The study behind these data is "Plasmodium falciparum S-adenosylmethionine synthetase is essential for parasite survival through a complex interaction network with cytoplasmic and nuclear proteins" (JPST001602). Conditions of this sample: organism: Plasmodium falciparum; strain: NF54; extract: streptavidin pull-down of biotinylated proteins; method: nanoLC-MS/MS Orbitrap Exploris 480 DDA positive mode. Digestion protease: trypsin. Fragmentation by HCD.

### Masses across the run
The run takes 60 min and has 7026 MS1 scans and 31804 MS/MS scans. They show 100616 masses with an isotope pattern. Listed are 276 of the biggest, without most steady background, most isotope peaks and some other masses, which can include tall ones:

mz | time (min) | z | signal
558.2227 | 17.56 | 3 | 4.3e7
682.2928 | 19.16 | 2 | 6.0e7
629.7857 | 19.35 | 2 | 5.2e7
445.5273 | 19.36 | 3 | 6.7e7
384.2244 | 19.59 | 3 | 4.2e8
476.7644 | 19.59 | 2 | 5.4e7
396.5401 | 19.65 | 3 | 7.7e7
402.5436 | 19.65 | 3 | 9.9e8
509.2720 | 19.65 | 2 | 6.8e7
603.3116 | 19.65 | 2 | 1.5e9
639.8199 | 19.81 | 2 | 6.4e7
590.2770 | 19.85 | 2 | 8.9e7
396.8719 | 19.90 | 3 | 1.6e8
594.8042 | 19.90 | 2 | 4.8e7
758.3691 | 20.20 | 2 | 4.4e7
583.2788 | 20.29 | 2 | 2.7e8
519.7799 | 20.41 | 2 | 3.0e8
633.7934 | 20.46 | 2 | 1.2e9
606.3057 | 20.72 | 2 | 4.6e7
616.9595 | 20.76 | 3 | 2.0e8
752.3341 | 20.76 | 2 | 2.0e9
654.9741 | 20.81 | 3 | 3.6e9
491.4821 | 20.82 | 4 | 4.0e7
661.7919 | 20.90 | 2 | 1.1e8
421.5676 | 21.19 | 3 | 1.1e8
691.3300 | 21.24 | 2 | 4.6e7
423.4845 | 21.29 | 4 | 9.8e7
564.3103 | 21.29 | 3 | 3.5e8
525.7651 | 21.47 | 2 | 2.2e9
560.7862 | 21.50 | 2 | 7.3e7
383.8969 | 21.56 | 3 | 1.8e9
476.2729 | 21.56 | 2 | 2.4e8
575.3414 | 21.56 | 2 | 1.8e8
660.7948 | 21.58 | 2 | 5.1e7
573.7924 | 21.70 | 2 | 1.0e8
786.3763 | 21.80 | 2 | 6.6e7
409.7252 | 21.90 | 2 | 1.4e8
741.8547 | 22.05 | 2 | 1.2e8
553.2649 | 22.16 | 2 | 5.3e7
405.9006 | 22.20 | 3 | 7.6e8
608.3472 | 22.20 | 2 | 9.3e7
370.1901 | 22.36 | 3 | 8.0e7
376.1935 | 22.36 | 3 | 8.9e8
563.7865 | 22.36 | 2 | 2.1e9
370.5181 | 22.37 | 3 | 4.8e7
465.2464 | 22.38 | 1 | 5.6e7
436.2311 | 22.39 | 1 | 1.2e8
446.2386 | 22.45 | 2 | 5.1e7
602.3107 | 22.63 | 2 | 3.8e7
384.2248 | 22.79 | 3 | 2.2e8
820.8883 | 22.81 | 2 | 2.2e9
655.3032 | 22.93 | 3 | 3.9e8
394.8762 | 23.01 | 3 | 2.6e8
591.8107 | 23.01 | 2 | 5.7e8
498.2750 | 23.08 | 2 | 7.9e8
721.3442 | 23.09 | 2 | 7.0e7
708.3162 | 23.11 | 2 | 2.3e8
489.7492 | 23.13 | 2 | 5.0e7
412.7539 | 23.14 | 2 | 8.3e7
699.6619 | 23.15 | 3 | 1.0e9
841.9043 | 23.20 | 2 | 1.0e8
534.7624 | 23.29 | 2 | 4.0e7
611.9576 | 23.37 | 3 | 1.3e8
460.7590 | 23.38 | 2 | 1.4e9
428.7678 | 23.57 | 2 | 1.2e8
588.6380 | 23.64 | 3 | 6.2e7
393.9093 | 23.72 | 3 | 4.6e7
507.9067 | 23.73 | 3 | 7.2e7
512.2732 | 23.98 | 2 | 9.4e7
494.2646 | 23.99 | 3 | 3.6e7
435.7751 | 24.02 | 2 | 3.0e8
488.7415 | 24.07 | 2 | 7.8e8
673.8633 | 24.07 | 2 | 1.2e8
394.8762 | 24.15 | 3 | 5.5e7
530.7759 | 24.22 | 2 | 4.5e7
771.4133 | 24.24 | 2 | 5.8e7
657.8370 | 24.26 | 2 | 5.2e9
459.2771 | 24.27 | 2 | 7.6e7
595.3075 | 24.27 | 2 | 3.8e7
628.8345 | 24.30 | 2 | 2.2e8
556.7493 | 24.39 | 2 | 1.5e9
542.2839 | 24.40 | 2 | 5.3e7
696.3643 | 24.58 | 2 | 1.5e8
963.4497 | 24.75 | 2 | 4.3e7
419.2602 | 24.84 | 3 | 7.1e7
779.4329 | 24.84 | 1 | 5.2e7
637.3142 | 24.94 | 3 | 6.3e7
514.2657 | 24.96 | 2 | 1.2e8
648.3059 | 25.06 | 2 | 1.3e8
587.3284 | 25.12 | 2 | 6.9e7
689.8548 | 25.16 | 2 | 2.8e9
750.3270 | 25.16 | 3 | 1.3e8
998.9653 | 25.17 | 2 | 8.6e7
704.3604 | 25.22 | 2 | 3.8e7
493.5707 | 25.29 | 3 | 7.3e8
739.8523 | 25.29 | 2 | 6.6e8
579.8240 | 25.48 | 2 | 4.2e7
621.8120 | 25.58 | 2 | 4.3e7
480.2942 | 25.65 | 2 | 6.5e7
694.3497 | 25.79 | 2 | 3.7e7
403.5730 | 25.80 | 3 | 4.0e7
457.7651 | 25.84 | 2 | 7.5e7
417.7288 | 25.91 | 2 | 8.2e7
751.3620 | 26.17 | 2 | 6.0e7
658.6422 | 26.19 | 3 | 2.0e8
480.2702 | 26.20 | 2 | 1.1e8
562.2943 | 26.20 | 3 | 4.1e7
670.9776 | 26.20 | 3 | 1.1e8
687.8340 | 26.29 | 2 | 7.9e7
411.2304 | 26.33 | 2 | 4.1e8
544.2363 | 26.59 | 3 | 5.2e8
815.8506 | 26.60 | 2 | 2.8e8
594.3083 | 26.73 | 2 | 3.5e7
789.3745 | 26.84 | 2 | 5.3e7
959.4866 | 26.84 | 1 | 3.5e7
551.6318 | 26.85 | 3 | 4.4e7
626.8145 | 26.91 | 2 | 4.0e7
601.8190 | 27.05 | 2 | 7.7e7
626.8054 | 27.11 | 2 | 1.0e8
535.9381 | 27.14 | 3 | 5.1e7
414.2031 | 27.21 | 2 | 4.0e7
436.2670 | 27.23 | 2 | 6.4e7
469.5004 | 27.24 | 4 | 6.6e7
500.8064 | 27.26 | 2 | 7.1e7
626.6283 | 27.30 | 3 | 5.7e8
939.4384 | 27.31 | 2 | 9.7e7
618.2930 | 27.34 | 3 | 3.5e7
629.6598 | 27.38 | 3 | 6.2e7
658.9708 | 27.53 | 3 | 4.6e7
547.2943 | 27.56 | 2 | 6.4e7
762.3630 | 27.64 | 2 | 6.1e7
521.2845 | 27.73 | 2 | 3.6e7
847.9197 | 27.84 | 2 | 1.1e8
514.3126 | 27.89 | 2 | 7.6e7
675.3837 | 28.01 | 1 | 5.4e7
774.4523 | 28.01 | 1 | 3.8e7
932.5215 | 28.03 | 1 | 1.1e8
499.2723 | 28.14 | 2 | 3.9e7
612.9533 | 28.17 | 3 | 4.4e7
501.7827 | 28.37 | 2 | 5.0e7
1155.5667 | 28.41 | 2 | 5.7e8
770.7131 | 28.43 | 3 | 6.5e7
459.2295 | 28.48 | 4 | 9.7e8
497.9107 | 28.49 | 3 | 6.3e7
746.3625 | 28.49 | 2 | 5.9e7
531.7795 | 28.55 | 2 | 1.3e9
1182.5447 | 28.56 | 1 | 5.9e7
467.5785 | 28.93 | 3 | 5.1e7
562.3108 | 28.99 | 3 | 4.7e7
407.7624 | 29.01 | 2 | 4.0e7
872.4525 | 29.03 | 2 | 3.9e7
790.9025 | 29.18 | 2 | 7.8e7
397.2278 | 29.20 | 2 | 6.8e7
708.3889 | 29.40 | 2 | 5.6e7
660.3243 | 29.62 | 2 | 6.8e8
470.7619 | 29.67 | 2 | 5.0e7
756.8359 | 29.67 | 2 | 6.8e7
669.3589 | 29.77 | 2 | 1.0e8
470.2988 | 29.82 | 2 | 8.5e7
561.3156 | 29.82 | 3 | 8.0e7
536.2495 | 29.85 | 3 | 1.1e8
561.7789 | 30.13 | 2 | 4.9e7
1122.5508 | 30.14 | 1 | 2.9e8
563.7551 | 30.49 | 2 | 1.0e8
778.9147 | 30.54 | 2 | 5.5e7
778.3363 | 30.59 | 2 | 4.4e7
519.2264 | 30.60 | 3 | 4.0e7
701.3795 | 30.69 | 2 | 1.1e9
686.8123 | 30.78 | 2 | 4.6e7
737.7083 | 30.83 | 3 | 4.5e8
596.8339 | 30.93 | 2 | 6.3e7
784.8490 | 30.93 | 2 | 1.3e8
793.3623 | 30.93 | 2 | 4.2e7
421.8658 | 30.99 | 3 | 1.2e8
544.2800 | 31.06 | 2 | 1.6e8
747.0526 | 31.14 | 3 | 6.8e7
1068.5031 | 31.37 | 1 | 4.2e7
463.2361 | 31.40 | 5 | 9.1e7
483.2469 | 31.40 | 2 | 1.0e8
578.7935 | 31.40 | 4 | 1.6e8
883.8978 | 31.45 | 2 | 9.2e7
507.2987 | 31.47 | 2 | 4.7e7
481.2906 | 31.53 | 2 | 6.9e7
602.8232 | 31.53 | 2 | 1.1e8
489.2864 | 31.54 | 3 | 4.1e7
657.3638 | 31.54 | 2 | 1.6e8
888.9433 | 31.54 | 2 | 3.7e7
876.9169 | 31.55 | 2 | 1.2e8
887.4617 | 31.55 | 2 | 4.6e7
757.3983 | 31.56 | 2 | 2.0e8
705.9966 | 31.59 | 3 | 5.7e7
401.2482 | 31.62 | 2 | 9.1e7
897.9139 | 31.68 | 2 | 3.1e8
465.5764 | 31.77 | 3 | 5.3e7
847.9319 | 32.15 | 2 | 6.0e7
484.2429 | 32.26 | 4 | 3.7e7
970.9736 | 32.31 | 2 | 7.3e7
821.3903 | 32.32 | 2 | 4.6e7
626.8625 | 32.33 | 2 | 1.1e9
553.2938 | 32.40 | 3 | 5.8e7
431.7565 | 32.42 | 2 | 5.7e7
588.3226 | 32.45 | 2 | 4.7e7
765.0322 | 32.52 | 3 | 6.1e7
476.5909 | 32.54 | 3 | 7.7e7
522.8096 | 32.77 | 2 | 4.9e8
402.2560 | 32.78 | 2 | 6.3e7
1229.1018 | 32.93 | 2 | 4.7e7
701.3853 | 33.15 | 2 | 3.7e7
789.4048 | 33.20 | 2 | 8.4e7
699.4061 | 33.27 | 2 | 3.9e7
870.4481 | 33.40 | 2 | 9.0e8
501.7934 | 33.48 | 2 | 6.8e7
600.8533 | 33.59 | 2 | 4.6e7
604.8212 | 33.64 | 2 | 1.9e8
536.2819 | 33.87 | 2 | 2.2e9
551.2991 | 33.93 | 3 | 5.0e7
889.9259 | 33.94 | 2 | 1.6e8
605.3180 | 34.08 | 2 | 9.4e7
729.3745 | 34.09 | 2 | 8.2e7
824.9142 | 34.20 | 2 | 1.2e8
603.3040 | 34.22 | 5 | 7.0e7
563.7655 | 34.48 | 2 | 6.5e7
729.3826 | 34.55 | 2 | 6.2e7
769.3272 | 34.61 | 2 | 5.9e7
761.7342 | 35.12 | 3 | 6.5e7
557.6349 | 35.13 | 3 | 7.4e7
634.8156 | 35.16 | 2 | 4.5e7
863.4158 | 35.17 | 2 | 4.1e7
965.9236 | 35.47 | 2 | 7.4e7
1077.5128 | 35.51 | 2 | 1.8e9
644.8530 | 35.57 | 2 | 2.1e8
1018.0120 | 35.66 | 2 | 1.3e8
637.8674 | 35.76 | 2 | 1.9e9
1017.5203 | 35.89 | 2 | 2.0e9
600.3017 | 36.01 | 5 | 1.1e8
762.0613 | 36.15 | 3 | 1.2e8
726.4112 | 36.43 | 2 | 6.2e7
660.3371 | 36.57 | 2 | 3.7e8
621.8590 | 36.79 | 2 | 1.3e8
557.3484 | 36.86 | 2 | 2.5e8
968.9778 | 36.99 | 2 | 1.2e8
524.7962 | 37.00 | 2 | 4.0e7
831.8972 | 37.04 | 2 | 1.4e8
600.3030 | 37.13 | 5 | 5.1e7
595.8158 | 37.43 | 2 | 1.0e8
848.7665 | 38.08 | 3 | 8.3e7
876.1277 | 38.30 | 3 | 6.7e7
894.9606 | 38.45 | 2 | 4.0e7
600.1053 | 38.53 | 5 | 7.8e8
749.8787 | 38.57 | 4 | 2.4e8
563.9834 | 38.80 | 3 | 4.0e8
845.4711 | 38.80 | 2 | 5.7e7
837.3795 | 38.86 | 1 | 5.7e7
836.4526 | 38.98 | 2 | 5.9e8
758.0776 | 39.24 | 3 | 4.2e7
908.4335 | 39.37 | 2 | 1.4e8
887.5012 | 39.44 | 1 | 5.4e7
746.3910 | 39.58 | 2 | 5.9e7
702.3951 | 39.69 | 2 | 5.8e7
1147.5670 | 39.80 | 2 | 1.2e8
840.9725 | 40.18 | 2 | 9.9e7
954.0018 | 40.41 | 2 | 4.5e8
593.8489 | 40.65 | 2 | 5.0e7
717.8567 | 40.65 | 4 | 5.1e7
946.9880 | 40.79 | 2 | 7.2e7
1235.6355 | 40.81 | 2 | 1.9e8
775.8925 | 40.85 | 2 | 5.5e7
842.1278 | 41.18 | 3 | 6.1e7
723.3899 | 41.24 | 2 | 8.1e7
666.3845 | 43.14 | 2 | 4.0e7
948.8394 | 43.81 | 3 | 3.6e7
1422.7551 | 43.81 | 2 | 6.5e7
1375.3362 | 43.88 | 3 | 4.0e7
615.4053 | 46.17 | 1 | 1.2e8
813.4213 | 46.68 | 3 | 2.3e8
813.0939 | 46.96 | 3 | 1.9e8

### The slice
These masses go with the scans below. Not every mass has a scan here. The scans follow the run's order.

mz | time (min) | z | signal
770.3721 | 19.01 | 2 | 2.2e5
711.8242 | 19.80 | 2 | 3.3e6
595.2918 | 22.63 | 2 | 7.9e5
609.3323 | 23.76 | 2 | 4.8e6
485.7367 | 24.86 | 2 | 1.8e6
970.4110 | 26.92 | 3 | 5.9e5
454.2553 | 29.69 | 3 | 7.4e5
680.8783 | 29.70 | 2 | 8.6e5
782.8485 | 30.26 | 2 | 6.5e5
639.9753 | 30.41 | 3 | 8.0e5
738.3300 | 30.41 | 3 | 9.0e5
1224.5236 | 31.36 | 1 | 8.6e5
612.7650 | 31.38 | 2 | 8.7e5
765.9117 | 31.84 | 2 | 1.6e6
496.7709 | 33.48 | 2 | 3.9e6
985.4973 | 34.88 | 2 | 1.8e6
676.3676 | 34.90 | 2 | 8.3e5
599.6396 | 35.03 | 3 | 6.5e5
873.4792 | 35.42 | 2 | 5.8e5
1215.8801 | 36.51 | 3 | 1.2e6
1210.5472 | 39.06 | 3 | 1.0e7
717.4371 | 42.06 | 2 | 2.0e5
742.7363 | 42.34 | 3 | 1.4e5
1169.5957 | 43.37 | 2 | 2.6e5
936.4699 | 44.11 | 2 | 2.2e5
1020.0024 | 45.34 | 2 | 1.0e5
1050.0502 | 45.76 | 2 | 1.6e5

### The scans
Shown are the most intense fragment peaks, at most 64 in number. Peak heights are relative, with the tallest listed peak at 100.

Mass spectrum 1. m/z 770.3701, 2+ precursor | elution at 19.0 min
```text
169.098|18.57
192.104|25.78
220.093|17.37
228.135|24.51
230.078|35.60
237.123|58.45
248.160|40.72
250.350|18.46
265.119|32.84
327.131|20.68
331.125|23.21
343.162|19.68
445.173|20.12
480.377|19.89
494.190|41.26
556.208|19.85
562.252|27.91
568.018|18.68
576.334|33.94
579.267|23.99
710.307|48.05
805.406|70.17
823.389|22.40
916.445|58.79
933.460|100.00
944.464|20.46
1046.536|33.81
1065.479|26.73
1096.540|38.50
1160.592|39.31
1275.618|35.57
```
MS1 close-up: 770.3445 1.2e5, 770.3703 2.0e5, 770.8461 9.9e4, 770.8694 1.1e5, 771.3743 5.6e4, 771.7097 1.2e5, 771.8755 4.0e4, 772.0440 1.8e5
Peptide candidates: {"YTDNIQNDNTITK": "99%"}
Ions assigned: 248.160 -> y2+, 576.334 -> y5+, 805.406 -> y7+, 933.460 -> y8+, 1046.536 -> y9+, 1160.592 -> y10+, 1275.618 -> y11+, 265.119 -> b2+, 494.190 -> b4+, 916.445 -> y8-NH3+, 237.123 -> a2+, 228.135 -> int(NI), 230.078 -> int(DN), 331.125 -> int(TDN), 343.162 -> int(DNI)

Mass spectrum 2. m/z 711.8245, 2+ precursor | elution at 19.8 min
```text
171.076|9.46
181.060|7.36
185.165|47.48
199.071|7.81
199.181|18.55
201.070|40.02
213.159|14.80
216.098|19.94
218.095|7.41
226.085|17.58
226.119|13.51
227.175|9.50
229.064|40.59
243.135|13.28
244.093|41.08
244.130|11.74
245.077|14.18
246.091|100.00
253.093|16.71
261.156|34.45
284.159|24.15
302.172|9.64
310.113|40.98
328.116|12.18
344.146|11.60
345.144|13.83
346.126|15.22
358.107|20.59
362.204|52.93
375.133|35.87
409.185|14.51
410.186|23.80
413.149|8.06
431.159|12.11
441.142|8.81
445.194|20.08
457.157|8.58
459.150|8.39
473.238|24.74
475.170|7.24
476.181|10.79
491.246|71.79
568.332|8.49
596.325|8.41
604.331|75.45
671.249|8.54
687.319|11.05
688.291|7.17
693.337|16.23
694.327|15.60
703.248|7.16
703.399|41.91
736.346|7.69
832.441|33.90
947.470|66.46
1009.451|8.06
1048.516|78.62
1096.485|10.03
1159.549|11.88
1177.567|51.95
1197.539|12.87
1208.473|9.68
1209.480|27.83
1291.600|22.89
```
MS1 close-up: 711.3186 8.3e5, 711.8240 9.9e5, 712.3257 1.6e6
Peptide candidates: {"MNETDEVIETNK": "99%"}
Ions assigned: 261.156 -> y2+, 362.204 -> y3+, 491.246 -> y4+, 604.331 -> y5+, 703.399 -> y6+, 832.441 -> y7+, 947.470 -> y8+, 1048.516 -> y9+, 1177.567 -> y10+, 1291.600 -> y11+, 246.091 -> b2+, 375.133 -> b3+, 476.181 -> b4+, 244.130 -> y2-NH3+, 473.238 -> y4-H2O+, 1159.549 -> y10-H2O+, 229.064 -> b2-NH3+, 358.107 -> b3-NH3+, 459.150 -> b4-NH3+, 218.095 -> a2+, 185.165 -> int(VI-CO), 213.159 -> int(VI), 216.098 -> int(TN), 226.085 -> int(NE-H2O), 243.135 -> int(IE), 244.093 -> int(NE), 245.077 -> int(DE), 328.116 -> int(ETD-H2O), 344.146 -> int(DEV), 345.144 -> int(NET), 346.126 -> int(ETD), 445.194 -> int(TDEV), 475.170 -> int(ETDE)

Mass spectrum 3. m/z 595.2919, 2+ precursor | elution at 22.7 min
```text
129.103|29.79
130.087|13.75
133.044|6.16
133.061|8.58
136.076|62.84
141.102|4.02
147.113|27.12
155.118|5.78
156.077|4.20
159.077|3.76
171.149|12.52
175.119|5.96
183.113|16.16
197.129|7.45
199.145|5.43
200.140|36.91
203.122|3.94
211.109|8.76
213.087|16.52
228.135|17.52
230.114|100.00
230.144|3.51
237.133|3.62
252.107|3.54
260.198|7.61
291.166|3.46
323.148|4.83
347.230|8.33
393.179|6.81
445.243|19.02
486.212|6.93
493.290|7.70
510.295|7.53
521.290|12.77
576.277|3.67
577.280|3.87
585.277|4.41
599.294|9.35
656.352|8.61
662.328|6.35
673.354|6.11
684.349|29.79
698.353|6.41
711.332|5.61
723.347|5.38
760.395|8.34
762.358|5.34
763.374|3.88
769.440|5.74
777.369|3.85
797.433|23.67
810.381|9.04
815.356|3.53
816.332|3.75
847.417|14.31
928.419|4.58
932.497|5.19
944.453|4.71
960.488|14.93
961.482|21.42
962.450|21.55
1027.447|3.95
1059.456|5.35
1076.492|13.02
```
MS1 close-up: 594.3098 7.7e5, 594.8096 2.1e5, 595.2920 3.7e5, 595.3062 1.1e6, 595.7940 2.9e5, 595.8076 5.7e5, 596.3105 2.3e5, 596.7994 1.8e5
Peptide candidates: {"LNDSSYYSLK": "99%"}
Ions assigned: 147.113 -> y1+, 260.198 -> y2+, 347.230 -> y3+, 510.295 -> y4+, 673.354 -> y5+, 760.395 -> y6+, 847.417 -> y7+, 962.450 -> y8+, 1076.492 -> y9+, 228.135 -> b2+, 129.103 -> y1-H2O+, 130.087 -> y1-NH3+, 211.109 -> b2-NH3+, 200.140 -> a2+, 136.076 -> immonium Y

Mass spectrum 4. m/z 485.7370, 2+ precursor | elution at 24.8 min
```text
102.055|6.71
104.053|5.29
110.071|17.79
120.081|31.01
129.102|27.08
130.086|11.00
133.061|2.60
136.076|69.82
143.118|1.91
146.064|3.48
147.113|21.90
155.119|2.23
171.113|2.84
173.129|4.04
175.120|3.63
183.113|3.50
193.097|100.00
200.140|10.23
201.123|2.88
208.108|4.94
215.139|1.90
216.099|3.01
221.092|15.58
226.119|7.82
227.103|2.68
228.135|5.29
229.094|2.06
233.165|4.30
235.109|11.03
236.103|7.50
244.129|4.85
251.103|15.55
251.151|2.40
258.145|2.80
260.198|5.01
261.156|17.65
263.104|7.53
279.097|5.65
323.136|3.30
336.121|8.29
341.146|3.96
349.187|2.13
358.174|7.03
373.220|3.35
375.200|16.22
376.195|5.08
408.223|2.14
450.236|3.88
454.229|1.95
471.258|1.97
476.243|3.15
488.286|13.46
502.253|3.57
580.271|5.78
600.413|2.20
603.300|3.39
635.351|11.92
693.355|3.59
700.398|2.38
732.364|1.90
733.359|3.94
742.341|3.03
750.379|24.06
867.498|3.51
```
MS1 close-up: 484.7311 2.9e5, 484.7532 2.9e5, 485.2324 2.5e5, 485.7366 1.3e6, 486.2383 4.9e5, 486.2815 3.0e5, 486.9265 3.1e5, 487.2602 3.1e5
Peptide candidates: {"GYDFLNNK": "99%"}
Ions assigned: 147.113 -> y1+, 261.156 -> y2+, 375.200 -> y3+, 488.286 -> y4+, 635.351 -> y5+, 750.379 -> y6+, 221.092 -> b2+, 336.121 -> b3+, 129.102 -> y1-H2O+, 130.086 -> y1-NH3+, 244.129 -> y2-NH3+, 358.174 -> y3-NH3+, 471.258 -> y4-NH3+, 732.364 -> y6-H2O+, 733.359 -> y6-NH3+, 193.097 -> a2+, 200.140 -> int(LN-CO), 228.135 -> int(LN), 229.094 -> int(NN), 235.109 -> int(DF-CO), 251.103 -> int(YD-CO), 263.104 -> int(DF), 279.097 -> int(YD), 120.081 -> immonium F, 136.076 -> immonium Y

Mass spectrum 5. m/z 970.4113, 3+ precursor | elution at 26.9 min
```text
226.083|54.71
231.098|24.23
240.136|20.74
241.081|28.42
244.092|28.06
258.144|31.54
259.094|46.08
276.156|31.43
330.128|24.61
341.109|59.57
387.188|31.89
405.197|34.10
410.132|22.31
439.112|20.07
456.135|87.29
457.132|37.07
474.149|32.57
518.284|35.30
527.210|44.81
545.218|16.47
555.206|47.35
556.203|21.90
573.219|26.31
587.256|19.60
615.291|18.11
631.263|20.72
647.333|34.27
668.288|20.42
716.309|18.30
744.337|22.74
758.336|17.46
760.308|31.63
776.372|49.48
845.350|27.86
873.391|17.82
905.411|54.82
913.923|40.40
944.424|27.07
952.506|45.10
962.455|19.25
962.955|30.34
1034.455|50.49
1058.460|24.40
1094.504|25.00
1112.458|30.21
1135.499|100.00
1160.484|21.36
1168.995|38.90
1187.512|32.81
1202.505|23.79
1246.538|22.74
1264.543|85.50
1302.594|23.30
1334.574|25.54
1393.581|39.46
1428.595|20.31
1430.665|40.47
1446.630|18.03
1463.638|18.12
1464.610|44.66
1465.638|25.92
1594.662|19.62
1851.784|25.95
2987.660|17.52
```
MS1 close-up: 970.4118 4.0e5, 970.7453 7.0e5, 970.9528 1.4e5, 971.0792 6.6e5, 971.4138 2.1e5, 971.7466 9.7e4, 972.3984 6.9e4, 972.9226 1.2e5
Peptide candidates: {"ENDDVLDEKEEEAEETEEEELEEK": "99%"}
Ions assigned: 276.156 -> y2+, 405.197 -> y3+, 518.284 -> y4+, 647.333 -> y5+, 776.372 -> y6+, 905.411 -> y7+, 1034.455 -> y8+, 1135.499 -> y9+, 1264.543 -> y10+, 1393.581 -> y11+, 1464.610 -> y12+, 1851.784 -> y15+, 1112.458 -> y18++, 1168.995 -> y19++, 244.092 -> b2+, 474.149 -> b4+, 573.219 -> b5+, 1058.460 -> b9+, 1187.512 -> b10+, 258.144 -> y2-H2O+, 387.188 -> y3-H2O+, 1246.538 -> y10-H2O+, 1446.630 -> y12-H2O+, 1160.484 -> y19-NH3++, 226.083 -> b2-H2O+, 341.109 -> b3-H2O+, 456.135 -> b4-H2O+, 555.206 -> b5-H2O+, 668.288 -> b6-H2O+, 545.218 -> a5+, 231.098 -> int(ET), 241.081 -> int(EE-H2O), 259.094 -> int(EE), 330.128 -> int(DDV)

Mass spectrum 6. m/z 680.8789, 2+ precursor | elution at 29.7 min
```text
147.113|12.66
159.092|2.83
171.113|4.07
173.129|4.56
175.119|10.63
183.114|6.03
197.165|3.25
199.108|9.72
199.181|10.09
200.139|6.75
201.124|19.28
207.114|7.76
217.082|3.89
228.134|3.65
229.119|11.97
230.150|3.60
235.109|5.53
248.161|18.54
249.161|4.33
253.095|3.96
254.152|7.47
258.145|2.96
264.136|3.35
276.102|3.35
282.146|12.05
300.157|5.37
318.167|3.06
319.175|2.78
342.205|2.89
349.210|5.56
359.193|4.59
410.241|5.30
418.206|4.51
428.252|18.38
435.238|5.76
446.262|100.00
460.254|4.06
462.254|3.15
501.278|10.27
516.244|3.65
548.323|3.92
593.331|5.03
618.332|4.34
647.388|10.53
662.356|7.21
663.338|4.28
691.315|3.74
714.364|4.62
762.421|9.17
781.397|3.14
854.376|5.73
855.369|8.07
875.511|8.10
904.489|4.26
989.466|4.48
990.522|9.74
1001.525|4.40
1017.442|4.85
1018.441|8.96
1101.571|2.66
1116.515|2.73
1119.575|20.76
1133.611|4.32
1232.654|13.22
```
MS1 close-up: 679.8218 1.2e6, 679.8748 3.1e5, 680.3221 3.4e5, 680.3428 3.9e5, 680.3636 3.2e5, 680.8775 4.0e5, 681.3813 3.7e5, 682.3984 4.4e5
Peptide candidates: {"KLEDIDVLPYR": "99%"}
Ions assigned: 175.119 -> y1+, 435.238 -> y3+, 548.323 -> y4+, 647.388 -> y5+, 762.421 -> y6+, 875.511 -> y7+, 990.522 -> y8+, 1119.575 -> y9+, 1232.654 -> y10+, 714.364 -> b6+, 418.206 -> y3-NH3+, 1101.571 -> y9-H2O+

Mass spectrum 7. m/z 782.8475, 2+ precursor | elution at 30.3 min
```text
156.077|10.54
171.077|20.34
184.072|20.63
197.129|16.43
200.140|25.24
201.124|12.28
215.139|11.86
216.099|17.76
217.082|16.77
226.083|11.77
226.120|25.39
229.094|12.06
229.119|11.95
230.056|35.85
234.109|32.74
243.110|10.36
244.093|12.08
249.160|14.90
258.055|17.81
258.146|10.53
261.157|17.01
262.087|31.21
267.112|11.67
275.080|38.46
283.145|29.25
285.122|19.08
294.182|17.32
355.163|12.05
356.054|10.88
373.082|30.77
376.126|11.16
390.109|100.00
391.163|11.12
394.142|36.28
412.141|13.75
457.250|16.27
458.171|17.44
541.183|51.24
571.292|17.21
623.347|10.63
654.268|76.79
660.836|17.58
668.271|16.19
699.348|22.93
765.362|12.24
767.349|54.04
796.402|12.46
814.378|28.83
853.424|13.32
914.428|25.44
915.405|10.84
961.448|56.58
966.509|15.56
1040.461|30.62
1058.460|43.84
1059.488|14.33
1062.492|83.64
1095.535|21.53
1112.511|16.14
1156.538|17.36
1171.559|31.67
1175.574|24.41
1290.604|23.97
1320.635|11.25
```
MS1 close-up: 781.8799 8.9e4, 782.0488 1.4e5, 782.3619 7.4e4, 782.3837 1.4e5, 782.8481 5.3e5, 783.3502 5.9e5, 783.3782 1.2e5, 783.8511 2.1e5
Peptide candidates: {"C(+57.02)NDLTFDQNYFK": "90%"}
Ions assigned: 294.182 -> y2+, 457.250 -> y3+, 571.292 -> y4+, 699.348 -> y5+, 814.378 -> y6+, 961.448 -> y7+, 1062.492 -> y8+, 1175.574 -> y9+, 1290.604 -> y10+, 275.080 -> b2+, 390.109 -> b3+, 258.055 -> b2-NH3+, 373.082 -> b3-NH3+, 391.163 -> int(FDQ)

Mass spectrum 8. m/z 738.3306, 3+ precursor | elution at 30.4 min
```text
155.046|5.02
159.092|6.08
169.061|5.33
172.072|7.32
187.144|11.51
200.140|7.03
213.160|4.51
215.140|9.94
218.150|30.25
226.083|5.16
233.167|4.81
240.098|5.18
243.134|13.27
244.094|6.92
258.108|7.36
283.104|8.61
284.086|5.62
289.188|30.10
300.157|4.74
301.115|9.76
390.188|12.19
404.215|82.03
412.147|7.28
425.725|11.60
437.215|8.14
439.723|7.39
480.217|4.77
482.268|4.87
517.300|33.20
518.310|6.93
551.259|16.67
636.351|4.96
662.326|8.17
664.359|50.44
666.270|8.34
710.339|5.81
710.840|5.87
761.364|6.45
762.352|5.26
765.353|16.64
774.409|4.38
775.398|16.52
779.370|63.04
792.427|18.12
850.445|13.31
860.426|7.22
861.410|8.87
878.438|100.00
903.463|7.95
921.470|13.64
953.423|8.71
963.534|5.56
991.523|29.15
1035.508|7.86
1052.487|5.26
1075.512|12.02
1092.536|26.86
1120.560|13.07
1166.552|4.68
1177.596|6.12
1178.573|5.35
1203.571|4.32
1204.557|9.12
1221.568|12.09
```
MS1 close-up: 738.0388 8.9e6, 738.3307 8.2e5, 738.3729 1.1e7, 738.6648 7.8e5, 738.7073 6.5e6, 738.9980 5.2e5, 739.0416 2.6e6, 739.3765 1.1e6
Peptide candidates: {"YSNDNHMWIVNEYEEAAK": "90%"}
Ions assigned: 218.150 -> y2+, 289.188 -> y3+, 710.339 -> y6+, 953.423 -> y8+, 1052.487 -> y9+, 200.140 -> y2-H2O+, 159.092 -> immonium W

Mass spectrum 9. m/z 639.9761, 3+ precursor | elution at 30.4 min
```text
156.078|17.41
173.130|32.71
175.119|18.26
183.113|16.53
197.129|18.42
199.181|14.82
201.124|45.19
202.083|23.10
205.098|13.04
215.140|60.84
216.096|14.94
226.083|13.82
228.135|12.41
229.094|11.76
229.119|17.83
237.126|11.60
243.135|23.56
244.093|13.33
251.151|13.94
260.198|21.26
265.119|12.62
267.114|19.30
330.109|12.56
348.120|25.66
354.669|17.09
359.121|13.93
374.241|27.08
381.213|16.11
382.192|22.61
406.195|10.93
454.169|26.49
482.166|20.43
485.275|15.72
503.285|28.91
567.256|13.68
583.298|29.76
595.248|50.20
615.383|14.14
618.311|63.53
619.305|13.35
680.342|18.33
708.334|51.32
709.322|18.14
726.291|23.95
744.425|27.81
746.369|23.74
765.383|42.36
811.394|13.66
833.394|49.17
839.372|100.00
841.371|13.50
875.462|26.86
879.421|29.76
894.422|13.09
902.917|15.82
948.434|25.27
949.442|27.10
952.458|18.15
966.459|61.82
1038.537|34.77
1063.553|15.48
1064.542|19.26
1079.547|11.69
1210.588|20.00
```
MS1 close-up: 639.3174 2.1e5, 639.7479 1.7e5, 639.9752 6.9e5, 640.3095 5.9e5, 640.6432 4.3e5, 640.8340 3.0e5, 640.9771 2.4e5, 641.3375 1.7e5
Peptide candidates: {"IDNDHLMISNFDENIK": "99%"}
Ions assigned: 260.198 -> y2+, 374.241 -> y3+, 503.285 -> y4+, 618.311 -> y5+, 765.383 -> y6+, 879.421 -> y7+, 966.459 -> y8+, 1079.547 -> y9+, 1210.588 -> y10+, 902.917 -> y15++, 229.119 -> b2+, 595.248 -> b5+, 708.334 -> b6+, 354.669 -> b6++, 839.372 -> b7+, 952.458 -> b8+, 485.275 -> y4-H2O+, 948.434 -> y8-H2O+, 949.442 -> y8-NH3+, 201.124 -> a2+, 567.256 -> a5+, 680.342 -> a6+, 202.083 -> int(SN), 226.083 -> int(EN-H2O), 228.135 -> int(NI), 244.093 -> int(EN), 251.151 -> int(HL), 359.121 -> int(DEN), 382.192 -> int(HLM), 482.166 -> int(DNDH)

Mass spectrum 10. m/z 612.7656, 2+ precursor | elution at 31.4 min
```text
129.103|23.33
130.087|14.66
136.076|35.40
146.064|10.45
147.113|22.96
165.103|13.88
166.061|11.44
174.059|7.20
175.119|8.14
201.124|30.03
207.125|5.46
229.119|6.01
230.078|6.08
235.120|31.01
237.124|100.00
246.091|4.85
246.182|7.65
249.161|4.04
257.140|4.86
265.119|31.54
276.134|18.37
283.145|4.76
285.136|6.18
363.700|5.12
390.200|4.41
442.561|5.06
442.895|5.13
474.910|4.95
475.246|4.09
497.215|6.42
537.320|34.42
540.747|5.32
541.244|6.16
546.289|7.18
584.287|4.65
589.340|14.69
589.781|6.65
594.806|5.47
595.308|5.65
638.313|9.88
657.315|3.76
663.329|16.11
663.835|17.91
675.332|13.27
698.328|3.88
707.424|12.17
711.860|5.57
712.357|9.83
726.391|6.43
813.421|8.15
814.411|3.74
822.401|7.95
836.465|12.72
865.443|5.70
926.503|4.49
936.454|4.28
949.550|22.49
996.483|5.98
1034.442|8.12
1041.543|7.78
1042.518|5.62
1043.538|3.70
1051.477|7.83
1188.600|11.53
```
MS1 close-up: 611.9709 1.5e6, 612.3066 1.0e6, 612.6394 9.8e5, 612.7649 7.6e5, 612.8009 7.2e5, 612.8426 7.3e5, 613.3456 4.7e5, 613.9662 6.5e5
Peptide candidates: {"(+42.01)-MDNFEEIER": "90%"}
Ions assigned: 175.119 -> y1+, 546.289 -> y4+, 675.332 -> y5+, 822.401 -> y6+, 1051.477 -> y8+, 174.059 -> b1+, 657.315 -> y5-H2O+, 1034.442 -> y8-NH3+, 146.064 -> a1+

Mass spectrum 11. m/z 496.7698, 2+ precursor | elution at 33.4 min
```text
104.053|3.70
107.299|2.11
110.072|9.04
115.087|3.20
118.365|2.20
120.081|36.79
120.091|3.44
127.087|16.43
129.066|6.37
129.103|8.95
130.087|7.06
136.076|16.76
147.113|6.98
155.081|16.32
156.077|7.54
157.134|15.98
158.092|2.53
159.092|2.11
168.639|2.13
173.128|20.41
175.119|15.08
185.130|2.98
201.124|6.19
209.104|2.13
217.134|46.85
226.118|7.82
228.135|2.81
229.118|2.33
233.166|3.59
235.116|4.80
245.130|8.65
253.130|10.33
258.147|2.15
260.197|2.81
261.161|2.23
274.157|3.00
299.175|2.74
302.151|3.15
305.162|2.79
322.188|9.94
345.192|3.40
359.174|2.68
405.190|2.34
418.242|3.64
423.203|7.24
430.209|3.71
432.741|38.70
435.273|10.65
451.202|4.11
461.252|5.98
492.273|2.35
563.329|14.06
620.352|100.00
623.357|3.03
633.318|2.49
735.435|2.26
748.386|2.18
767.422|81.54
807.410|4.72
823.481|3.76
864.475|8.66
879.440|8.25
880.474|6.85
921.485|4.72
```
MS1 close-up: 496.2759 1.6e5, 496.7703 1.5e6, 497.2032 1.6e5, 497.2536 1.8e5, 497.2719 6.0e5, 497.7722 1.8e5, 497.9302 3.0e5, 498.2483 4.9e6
Peptide candidates: {"AGPFGQLFR": "99%"}
Ions assigned: 175.119 -> y1+, 322.188 -> y2+, 435.273 -> y3+, 563.329 -> y4+, 620.352 -> y5+, 767.422 -> y6+, 864.475 -> y7+, 432.741 -> y7++, 461.252 -> y8++, 129.066 -> b2+, 226.118 -> b3+, 430.209 -> b5+, 158.092 -> y1-NH3+, 305.162 -> y2-NH3+, 418.242 -> y3-NH3+, 127.087 -> int(GP-CO), 155.081 -> int(GP), 217.134 -> int(PF-CO), 233.166 -> int(LF-CO), 245.130 -> int(PF), 261.161 -> int(LF), 302.151 -> int(GPF), 359.174 -> int(GPFG), 120.081 -> immonium F

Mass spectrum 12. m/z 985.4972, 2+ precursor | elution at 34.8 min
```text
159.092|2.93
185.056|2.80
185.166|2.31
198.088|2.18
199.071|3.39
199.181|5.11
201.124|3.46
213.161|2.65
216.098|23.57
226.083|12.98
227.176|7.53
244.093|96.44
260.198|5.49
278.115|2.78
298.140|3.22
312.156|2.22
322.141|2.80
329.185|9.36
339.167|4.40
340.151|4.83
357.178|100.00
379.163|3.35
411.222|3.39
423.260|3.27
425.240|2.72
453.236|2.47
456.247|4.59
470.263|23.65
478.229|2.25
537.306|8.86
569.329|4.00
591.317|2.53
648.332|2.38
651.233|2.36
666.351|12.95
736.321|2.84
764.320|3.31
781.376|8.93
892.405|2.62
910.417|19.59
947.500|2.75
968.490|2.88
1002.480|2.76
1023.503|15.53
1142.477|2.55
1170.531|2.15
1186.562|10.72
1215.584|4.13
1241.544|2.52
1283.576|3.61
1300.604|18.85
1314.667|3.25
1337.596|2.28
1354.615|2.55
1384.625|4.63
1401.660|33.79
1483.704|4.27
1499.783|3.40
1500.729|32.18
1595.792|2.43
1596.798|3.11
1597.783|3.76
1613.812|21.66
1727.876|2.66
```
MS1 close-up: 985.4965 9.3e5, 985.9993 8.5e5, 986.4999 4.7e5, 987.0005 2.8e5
Peptide candidates: {"NEIIVTNYIEDENYLK": "99%"}
Ions assigned: 260.198 -> y2+, 423.260 -> y3+, 537.306 -> y4+, 666.351 -> y5+, 781.376 -> y6+, 910.417 -> y7+, 1023.503 -> y8+, 1186.562 -> y9+, 1300.604 -> y10+, 1401.660 -> y11+, 1500.729 -> y12+, 1613.812 -> y13+, 244.093 -> b2+, 357.178 -> b3+, 470.263 -> b4+, 569.329 -> b5+, 648.332 -> y5-H2O+, 892.405 -> y7-H2O+, 1283.576 -> y10-NH3+, 1384.625 -> y11-NH3+, 1483.704 -> y12-NH3+, 1595.792 -> y13-H2O+, 1596.798 -> y13-NH3+, 226.083 -> b2-H2O+, 339.167 -> b3-H2O+, 340.151 -> b3-NH3+, 453.236 -> b4-NH3+, 216.098 -> a2+, 329.185 -> a3+, 185.166 -> int(IV-CO), 199.181 -> int(II-CO), 201.124 -> int(VT), 213.161 -> int(IV), 227.176 -> int(II), 278.115 -> int(NY), 379.163 -> int(TNY), 478.229 -> int(VTNY)

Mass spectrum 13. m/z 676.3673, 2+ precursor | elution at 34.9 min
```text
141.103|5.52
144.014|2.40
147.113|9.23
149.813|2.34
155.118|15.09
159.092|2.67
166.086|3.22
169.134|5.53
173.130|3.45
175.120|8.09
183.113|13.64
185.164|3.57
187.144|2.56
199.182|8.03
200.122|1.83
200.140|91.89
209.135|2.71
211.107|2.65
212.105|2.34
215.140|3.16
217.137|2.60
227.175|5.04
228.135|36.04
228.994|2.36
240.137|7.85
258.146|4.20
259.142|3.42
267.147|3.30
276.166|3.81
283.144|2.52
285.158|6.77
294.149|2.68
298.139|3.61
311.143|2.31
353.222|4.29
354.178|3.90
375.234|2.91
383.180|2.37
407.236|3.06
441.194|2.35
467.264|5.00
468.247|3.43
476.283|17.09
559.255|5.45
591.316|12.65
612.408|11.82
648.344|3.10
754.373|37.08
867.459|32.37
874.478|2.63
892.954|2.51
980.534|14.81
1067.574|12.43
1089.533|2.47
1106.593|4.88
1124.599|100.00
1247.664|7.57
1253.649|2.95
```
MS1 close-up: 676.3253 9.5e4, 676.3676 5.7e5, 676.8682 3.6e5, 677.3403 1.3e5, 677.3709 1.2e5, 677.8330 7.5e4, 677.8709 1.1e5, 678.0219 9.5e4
Peptide candidates: {"NIGSLLYDTVTR": "99%"}
Ions assigned: 175.120 -> y1+, 276.166 -> y2+, 375.234 -> y3+, 476.283 -> y4+, 591.316 -> y5+, 754.373 -> y6+, 867.459 -> y7+, 980.534 -> y8+, 1067.574 -> y9+, 1124.599 -> y10+, 228.135 -> b2+, 285.158 -> b3+, 259.142 -> y2-NH3+, 1106.593 -> y10-H2O+, 211.107 -> b2-NH3+, 267.147 -> b3-H2O+, 354.178 -> b4-H2O+, 467.264 -> b5-H2O+, 468.247 -> b5-NH3+, 200.140 -> a2+, 199.182 -> int(LL-CO), 227.175 -> int(LL), 240.137 -> int(IGS-H2O), 258.146 -> int(IGS)

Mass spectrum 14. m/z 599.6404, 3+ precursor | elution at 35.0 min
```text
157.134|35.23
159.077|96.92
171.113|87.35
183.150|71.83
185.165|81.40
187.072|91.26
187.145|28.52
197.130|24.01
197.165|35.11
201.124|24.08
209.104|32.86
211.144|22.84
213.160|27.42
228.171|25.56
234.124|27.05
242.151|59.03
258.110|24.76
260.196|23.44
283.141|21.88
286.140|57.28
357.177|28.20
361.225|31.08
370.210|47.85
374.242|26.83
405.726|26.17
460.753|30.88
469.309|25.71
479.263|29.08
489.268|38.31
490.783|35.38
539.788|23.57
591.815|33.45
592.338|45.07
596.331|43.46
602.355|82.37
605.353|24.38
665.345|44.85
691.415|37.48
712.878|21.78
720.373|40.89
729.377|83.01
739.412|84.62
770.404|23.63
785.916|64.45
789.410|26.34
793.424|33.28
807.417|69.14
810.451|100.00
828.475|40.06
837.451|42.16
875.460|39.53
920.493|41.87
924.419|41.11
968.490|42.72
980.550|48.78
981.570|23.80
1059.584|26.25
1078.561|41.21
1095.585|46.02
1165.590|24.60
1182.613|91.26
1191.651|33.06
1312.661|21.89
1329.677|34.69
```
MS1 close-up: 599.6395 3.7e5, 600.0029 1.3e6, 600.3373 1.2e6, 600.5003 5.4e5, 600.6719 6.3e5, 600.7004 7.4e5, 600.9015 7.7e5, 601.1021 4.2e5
Peptide candidates: {"ADGTNFSYLHVLGFQK": "90%"}
Ions assigned: 479.263 -> y4+, 691.415 -> y6+, 828.475 -> y7+, 1191.651 -> y10+, 596.331 -> y10++, 187.072 -> b2+, 159.077 -> a2+
Another precursor seems to contribute: VADALTNAVAHVDDMPNALSALSDLHAHK (5+, m/z 600.10): 171.113 -> b2+, 286.140 -> b3+, 357.177 -> b4+, 605.353 -> y5+, 807.417 -> y7+, 920.493 -> y8+, 1078.561 -> y10+

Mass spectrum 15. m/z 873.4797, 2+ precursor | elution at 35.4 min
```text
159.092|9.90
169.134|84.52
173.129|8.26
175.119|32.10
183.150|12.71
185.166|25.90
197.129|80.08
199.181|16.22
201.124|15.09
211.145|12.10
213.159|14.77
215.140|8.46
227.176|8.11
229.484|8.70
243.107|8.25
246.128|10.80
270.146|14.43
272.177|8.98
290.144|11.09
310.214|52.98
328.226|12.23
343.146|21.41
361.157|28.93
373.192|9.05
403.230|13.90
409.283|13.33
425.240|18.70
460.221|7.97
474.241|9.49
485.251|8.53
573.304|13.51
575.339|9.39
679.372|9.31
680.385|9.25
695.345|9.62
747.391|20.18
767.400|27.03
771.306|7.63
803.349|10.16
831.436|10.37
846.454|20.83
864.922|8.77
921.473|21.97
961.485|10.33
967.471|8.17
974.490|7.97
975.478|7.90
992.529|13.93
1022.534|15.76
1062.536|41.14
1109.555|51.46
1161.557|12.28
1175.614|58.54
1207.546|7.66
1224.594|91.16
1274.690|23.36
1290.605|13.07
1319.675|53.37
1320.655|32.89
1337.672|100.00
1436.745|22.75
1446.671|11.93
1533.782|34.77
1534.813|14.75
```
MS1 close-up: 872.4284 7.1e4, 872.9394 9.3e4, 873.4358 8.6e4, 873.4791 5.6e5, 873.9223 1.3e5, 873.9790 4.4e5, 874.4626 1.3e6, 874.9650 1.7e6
Peptide candidates: {"VLPVIDSTNQYLLDR": "99%"}
Ions assigned: 175.119 -> y1+, 290.144 -> y2+, 403.230 -> y3+, 679.372 -> y5+, 921.473 -> y7+, 1022.534 -> y8+, 1109.555 -> y9+, 1224.594 -> y10+, 1337.672 -> y11+, 1436.745 -> y12+, 1533.782 -> y13+, 767.400 -> y13++, 213.159 -> b2+, 310.214 -> b3+, 409.283 -> b4+, 1207.546 -> y10-NH3+, 1319.675 -> y11-H2O+, 1320.655 -> y11-NH3+, 185.166 -> a2+, 169.134 -> int(PV-CO), 183.150 -> int(LP-CO), 197.129 -> int(PV), 199.181 -> int(LL-CO), 211.145 -> int(LP), 227.176 -> int(LL), 243.107 -> int(NQ), 425.240 -> int(PVID)

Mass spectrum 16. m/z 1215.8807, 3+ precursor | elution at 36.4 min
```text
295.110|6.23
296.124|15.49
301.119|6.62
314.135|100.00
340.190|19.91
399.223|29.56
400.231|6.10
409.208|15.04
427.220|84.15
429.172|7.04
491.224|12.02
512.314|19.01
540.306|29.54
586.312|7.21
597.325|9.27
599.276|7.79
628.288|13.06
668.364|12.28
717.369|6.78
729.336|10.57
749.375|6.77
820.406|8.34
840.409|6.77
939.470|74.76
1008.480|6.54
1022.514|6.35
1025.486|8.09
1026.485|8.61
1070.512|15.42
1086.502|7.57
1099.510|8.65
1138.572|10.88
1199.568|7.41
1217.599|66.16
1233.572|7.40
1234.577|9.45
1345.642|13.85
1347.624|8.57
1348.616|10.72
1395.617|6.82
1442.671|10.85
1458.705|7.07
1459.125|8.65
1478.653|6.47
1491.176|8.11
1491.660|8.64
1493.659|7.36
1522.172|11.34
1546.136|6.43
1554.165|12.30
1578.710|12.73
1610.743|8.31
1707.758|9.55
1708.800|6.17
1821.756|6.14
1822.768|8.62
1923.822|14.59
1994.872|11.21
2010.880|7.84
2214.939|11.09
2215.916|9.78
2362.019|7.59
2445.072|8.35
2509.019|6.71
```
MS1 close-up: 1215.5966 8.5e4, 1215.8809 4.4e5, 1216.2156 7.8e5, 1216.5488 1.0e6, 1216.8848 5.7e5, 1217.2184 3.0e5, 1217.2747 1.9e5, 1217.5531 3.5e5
Peptide candidates: {"SPELIGAGDQGIM(+15.99)FGYATDETENYMPLTHHYAT": "99%"}
Ions assigned: 491.224 -> y4+, 628.288 -> y5+, 729.336 -> y6+, 939.470 -> y8+, 1070.512 -> y9+, 1233.572 -> y10+, 1347.624 -> y11+, 1821.756 -> y15+, 314.135 -> b3+, 427.220 -> b4+, 540.306 -> b5+, 597.325 -> b6+, 668.364 -> b7+, 840.409 -> b9+, 1025.486 -> b11+, 1138.572 -> b12+, 296.124 -> b3-H2O+, 409.208 -> b4-H2O+, 1008.480 -> b11-NH3+, 399.223 -> a4+, 295.110 -> int(M(+15.99)F), 340.190 -> int(PEL), 586.312 -> int(PLTHH), 749.375 -> int(PLTHHY), 1026.485 -> b11+ isotope, 1234.577 -> y10+ isotope, 1822.768 -> y15+ isotope

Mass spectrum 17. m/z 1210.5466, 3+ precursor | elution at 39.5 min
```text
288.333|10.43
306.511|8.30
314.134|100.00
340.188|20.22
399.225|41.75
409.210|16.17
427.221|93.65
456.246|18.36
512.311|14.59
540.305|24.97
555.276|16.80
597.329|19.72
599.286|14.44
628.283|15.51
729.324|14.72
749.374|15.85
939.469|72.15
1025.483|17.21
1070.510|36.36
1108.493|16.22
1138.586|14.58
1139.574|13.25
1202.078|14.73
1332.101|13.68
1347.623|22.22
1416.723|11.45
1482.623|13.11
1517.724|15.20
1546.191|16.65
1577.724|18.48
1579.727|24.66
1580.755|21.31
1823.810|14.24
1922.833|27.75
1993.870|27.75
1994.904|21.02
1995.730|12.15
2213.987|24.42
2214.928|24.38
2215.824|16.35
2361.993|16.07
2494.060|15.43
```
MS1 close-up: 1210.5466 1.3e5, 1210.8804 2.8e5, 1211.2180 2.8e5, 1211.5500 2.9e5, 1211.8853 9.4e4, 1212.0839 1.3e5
Relative to scan 16, the neutral mass is about 16.00 Da lighter. Recurring here: that scan's b6+, b11+, b12+, y5+, y6+, y8+, y9+ and y11+.
Peptide candidates: {"SPELIGAGDQGIMFGYATDETENYMPLTHHYAT": "90%"}
Ions assigned: 628.283 -> y5+, 729.324 -> y6+, 939.469 -> y8+, 1070.510 -> y9+, 1347.623 -> y11+, 1577.724 -> y13+, 1922.833 -> y16+, 1993.870 -> y17+, 2213.987 -> y19+, 314.134 -> b3+, 427.221 -> b4+, 540.305 -> b5+, 597.329 -> b6+, 1025.483 -> b11+, 1138.586 -> b12+, 409.210 -> b4-H2O+, 399.225 -> a4+, 512.311 -> a5+, 340.188 -> int(PEL), 749.374 -> int(PLTHHY)

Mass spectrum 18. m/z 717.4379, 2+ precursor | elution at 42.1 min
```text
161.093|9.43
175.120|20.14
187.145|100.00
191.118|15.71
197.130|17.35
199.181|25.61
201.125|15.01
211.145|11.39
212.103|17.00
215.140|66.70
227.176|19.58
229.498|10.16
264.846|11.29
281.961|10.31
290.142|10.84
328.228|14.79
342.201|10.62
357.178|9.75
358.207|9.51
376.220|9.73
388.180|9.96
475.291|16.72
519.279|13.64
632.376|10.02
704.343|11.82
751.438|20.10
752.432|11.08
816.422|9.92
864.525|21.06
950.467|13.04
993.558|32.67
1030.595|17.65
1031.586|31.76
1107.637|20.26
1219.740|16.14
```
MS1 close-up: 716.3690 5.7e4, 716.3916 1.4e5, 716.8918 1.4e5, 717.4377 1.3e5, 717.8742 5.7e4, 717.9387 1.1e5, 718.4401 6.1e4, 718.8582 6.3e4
Peptide candidates: {"TLLLELYIVQTK": "99%"}
Ions assigned: 376.220 -> y3+, 475.291 -> y4+, 751.438 -> y6+, 864.525 -> y7+, 993.558 -> y8+, 1219.740 -> y10+, 215.140 -> b2+, 328.228 -> b3+, 358.207 -> y3-H2O+, 197.130 -> b2-H2O+, 187.145 -> a2+, 199.181 -> int(LL-CO), 227.176 -> int(LL)

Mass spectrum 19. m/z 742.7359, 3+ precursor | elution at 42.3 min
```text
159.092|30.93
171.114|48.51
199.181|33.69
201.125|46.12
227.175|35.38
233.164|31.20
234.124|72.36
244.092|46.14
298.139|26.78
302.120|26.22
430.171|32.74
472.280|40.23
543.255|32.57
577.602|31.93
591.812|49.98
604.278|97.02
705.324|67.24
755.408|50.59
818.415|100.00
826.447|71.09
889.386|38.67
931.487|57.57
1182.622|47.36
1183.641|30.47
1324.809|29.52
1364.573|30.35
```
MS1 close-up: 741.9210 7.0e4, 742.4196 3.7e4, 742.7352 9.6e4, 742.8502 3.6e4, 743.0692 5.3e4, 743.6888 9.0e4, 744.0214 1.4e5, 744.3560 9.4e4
Peptide candidates: {"LHEYLVALNELLLTPEAC(+57.02)K": "90%"}
Ions assigned: 604.278 -> y5+, 705.324 -> y6+, 818.415 -> y7+, 931.487 -> y8+, 543.255 -> b4+, 755.408 -> b6+, 826.447 -> b7+, 1182.622 -> b10+, 591.812 -> b10++, 171.114 -> int(VA), 199.181 -> int(LL-CO), 227.175 -> int(LL), 244.092 -> int(NE), 298.139 -> int(PEA), 430.171 -> int(HEY)

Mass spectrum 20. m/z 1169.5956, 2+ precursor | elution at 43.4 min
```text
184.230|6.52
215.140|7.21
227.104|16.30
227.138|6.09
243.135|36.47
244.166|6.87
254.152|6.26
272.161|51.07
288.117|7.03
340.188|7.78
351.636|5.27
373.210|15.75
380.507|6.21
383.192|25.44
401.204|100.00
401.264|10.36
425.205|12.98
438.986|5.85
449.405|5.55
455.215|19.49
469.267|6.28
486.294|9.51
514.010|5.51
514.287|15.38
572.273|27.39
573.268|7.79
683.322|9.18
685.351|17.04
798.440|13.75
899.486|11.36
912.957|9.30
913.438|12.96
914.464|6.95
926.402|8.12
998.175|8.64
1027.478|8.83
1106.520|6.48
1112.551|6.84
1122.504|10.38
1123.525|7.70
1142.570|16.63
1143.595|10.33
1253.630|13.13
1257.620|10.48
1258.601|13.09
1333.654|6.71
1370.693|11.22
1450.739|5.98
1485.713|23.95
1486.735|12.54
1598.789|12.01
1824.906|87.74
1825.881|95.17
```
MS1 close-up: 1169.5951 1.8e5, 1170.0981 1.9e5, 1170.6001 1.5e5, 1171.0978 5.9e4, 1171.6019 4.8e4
Peptide candidates: {"SAIEIPEIDIDNETLIFYDK": "99%"}
Ions assigned: 425.205 -> y3+, 572.273 -> y4+, 685.351 -> y5+, 798.440 -> y6+, 899.486 -> y7+, 1142.570 -> y9+, 1257.620 -> y10+, 1370.693 -> y11+, 1485.713 -> y12+, 1598.789 -> y13+, 1824.906 -> y15+, 912.957 -> y15++, 272.161 -> b3+, 401.204 -> b4+, 514.287 -> b5+, 254.152 -> b3-H2O+, 383.192 -> b4-H2O+, 244.166 -> a3+, 373.210 -> a4+, 486.294 -> a5+, 215.140 -> int(TL), 227.104 -> int(PE), 243.135 -> int(IE), 340.188 -> int(EIP), 455.215 -> int(PEID), 683.322 -> int(PEIDID)

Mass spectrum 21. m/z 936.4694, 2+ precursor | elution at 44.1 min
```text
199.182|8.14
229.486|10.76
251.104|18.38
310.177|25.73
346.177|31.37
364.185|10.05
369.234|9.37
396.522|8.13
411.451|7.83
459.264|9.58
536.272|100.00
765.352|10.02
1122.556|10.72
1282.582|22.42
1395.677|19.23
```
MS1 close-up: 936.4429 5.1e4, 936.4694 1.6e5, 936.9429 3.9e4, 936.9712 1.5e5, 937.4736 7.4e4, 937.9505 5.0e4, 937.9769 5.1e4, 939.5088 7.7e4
Peptide candidates: {"YSILLC(+57.02)LNDMIPEYK": "99%"}
Ions assigned: 310.177 -> y2+, 536.272 -> y4+, 1122.556 -> y9+, 1282.582 -> y10+, 1395.677 -> y11+, 251.104 -> b2+, 364.185 -> b3+, 346.177 -> b3-H2O+, 459.264 -> b4-H2O+

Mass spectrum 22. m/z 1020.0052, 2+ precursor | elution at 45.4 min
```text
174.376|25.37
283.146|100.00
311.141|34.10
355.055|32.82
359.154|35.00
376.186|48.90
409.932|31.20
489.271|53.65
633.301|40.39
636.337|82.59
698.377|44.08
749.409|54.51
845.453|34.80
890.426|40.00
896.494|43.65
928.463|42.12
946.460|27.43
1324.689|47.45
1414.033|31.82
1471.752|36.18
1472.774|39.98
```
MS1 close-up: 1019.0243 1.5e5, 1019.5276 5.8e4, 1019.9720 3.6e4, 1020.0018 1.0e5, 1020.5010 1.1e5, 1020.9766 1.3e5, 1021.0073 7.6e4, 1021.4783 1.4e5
Peptide candidates: {"YFEQFNNSLFLFLNDK": "99%"}
Ions assigned: 376.186 -> y3+, 489.271 -> y4+, 636.337 -> y5+, 749.409 -> y6+, 896.494 -> y7+, 1324.689 -> y11+, 1471.752 -> y12+, 311.141 -> b2+, 359.154 -> y3-NH3+, 283.146 -> a2+

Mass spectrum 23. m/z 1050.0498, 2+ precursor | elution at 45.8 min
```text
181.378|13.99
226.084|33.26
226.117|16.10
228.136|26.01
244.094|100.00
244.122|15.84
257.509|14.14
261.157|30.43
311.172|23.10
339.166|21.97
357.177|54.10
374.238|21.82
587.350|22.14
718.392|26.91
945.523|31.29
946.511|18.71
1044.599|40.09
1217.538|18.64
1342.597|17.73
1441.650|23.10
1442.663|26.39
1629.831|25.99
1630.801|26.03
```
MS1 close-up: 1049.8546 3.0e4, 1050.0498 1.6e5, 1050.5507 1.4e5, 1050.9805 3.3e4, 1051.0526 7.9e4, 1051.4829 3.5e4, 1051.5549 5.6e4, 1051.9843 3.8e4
Peptide candidates: {"ENILNDNEIVNIMNVLNK": "99%"}
Ions assigned: 261.157 -> y2+, 374.238 -> y3+, 587.350 -> y5+, 718.392 -> y6+, 945.523 -> y8+, 1044.599 -> y9+, 1629.831 -> y14+, 244.094 -> b2+, 357.177 -> b3+, 226.084 -> b2-H2O+, 339.166 -> b3-H2O+, 228.136 -> int(NI)

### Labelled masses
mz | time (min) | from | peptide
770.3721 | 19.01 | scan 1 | YTDNIQNDNTITK
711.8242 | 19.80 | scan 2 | MNETDEVIETNK
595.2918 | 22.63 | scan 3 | LNDSSYYSLK
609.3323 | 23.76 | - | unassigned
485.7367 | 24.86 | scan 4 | GYDFLNNK
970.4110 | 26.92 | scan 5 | ENDDVLDEKEEEAEETEEEELEEK
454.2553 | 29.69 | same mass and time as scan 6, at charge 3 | KLEDIDVLPYR
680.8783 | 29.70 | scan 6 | KLEDIDVLPYR
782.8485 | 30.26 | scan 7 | C(+57.02)NDLTFDQNYFK
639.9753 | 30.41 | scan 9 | IDNDHLMISNFDENIK
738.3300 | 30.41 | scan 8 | YSNDNHMWIVNEYEEAAK
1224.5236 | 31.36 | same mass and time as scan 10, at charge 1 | (+42.01)-MDNFEEIER
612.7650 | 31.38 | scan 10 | (+42.01)-MDNFEEIER
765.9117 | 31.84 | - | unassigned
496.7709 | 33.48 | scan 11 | AGPFGQLFR
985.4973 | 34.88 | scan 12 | NEIIVTNYIEDENYLK
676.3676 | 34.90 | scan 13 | NIGSLLYDTVTR
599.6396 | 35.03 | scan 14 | ADGTNFSYLHVLGFQK
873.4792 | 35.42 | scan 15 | VLPVIDSTNQYLLDR
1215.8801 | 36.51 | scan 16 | SPELIGAGDQGIM(+15.99)FGYATDETENYMPLTHHYAT
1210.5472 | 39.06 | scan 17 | SPELIGAGDQGIMFGYATDETENYMPLTHHYAT
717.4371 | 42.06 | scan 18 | TLLLELYIVQTK
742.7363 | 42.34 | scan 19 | LHEYLVALNELLLTPEAC(+57.02)K
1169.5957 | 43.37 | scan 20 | SAIEIPEIDIDNETLIFYDK
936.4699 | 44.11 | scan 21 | YSILLC(+57.02)LNDMIPEYK
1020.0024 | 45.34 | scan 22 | YFEQFNNSLFLFLNDK
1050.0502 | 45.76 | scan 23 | ENILNDNEIVNIMNVLNK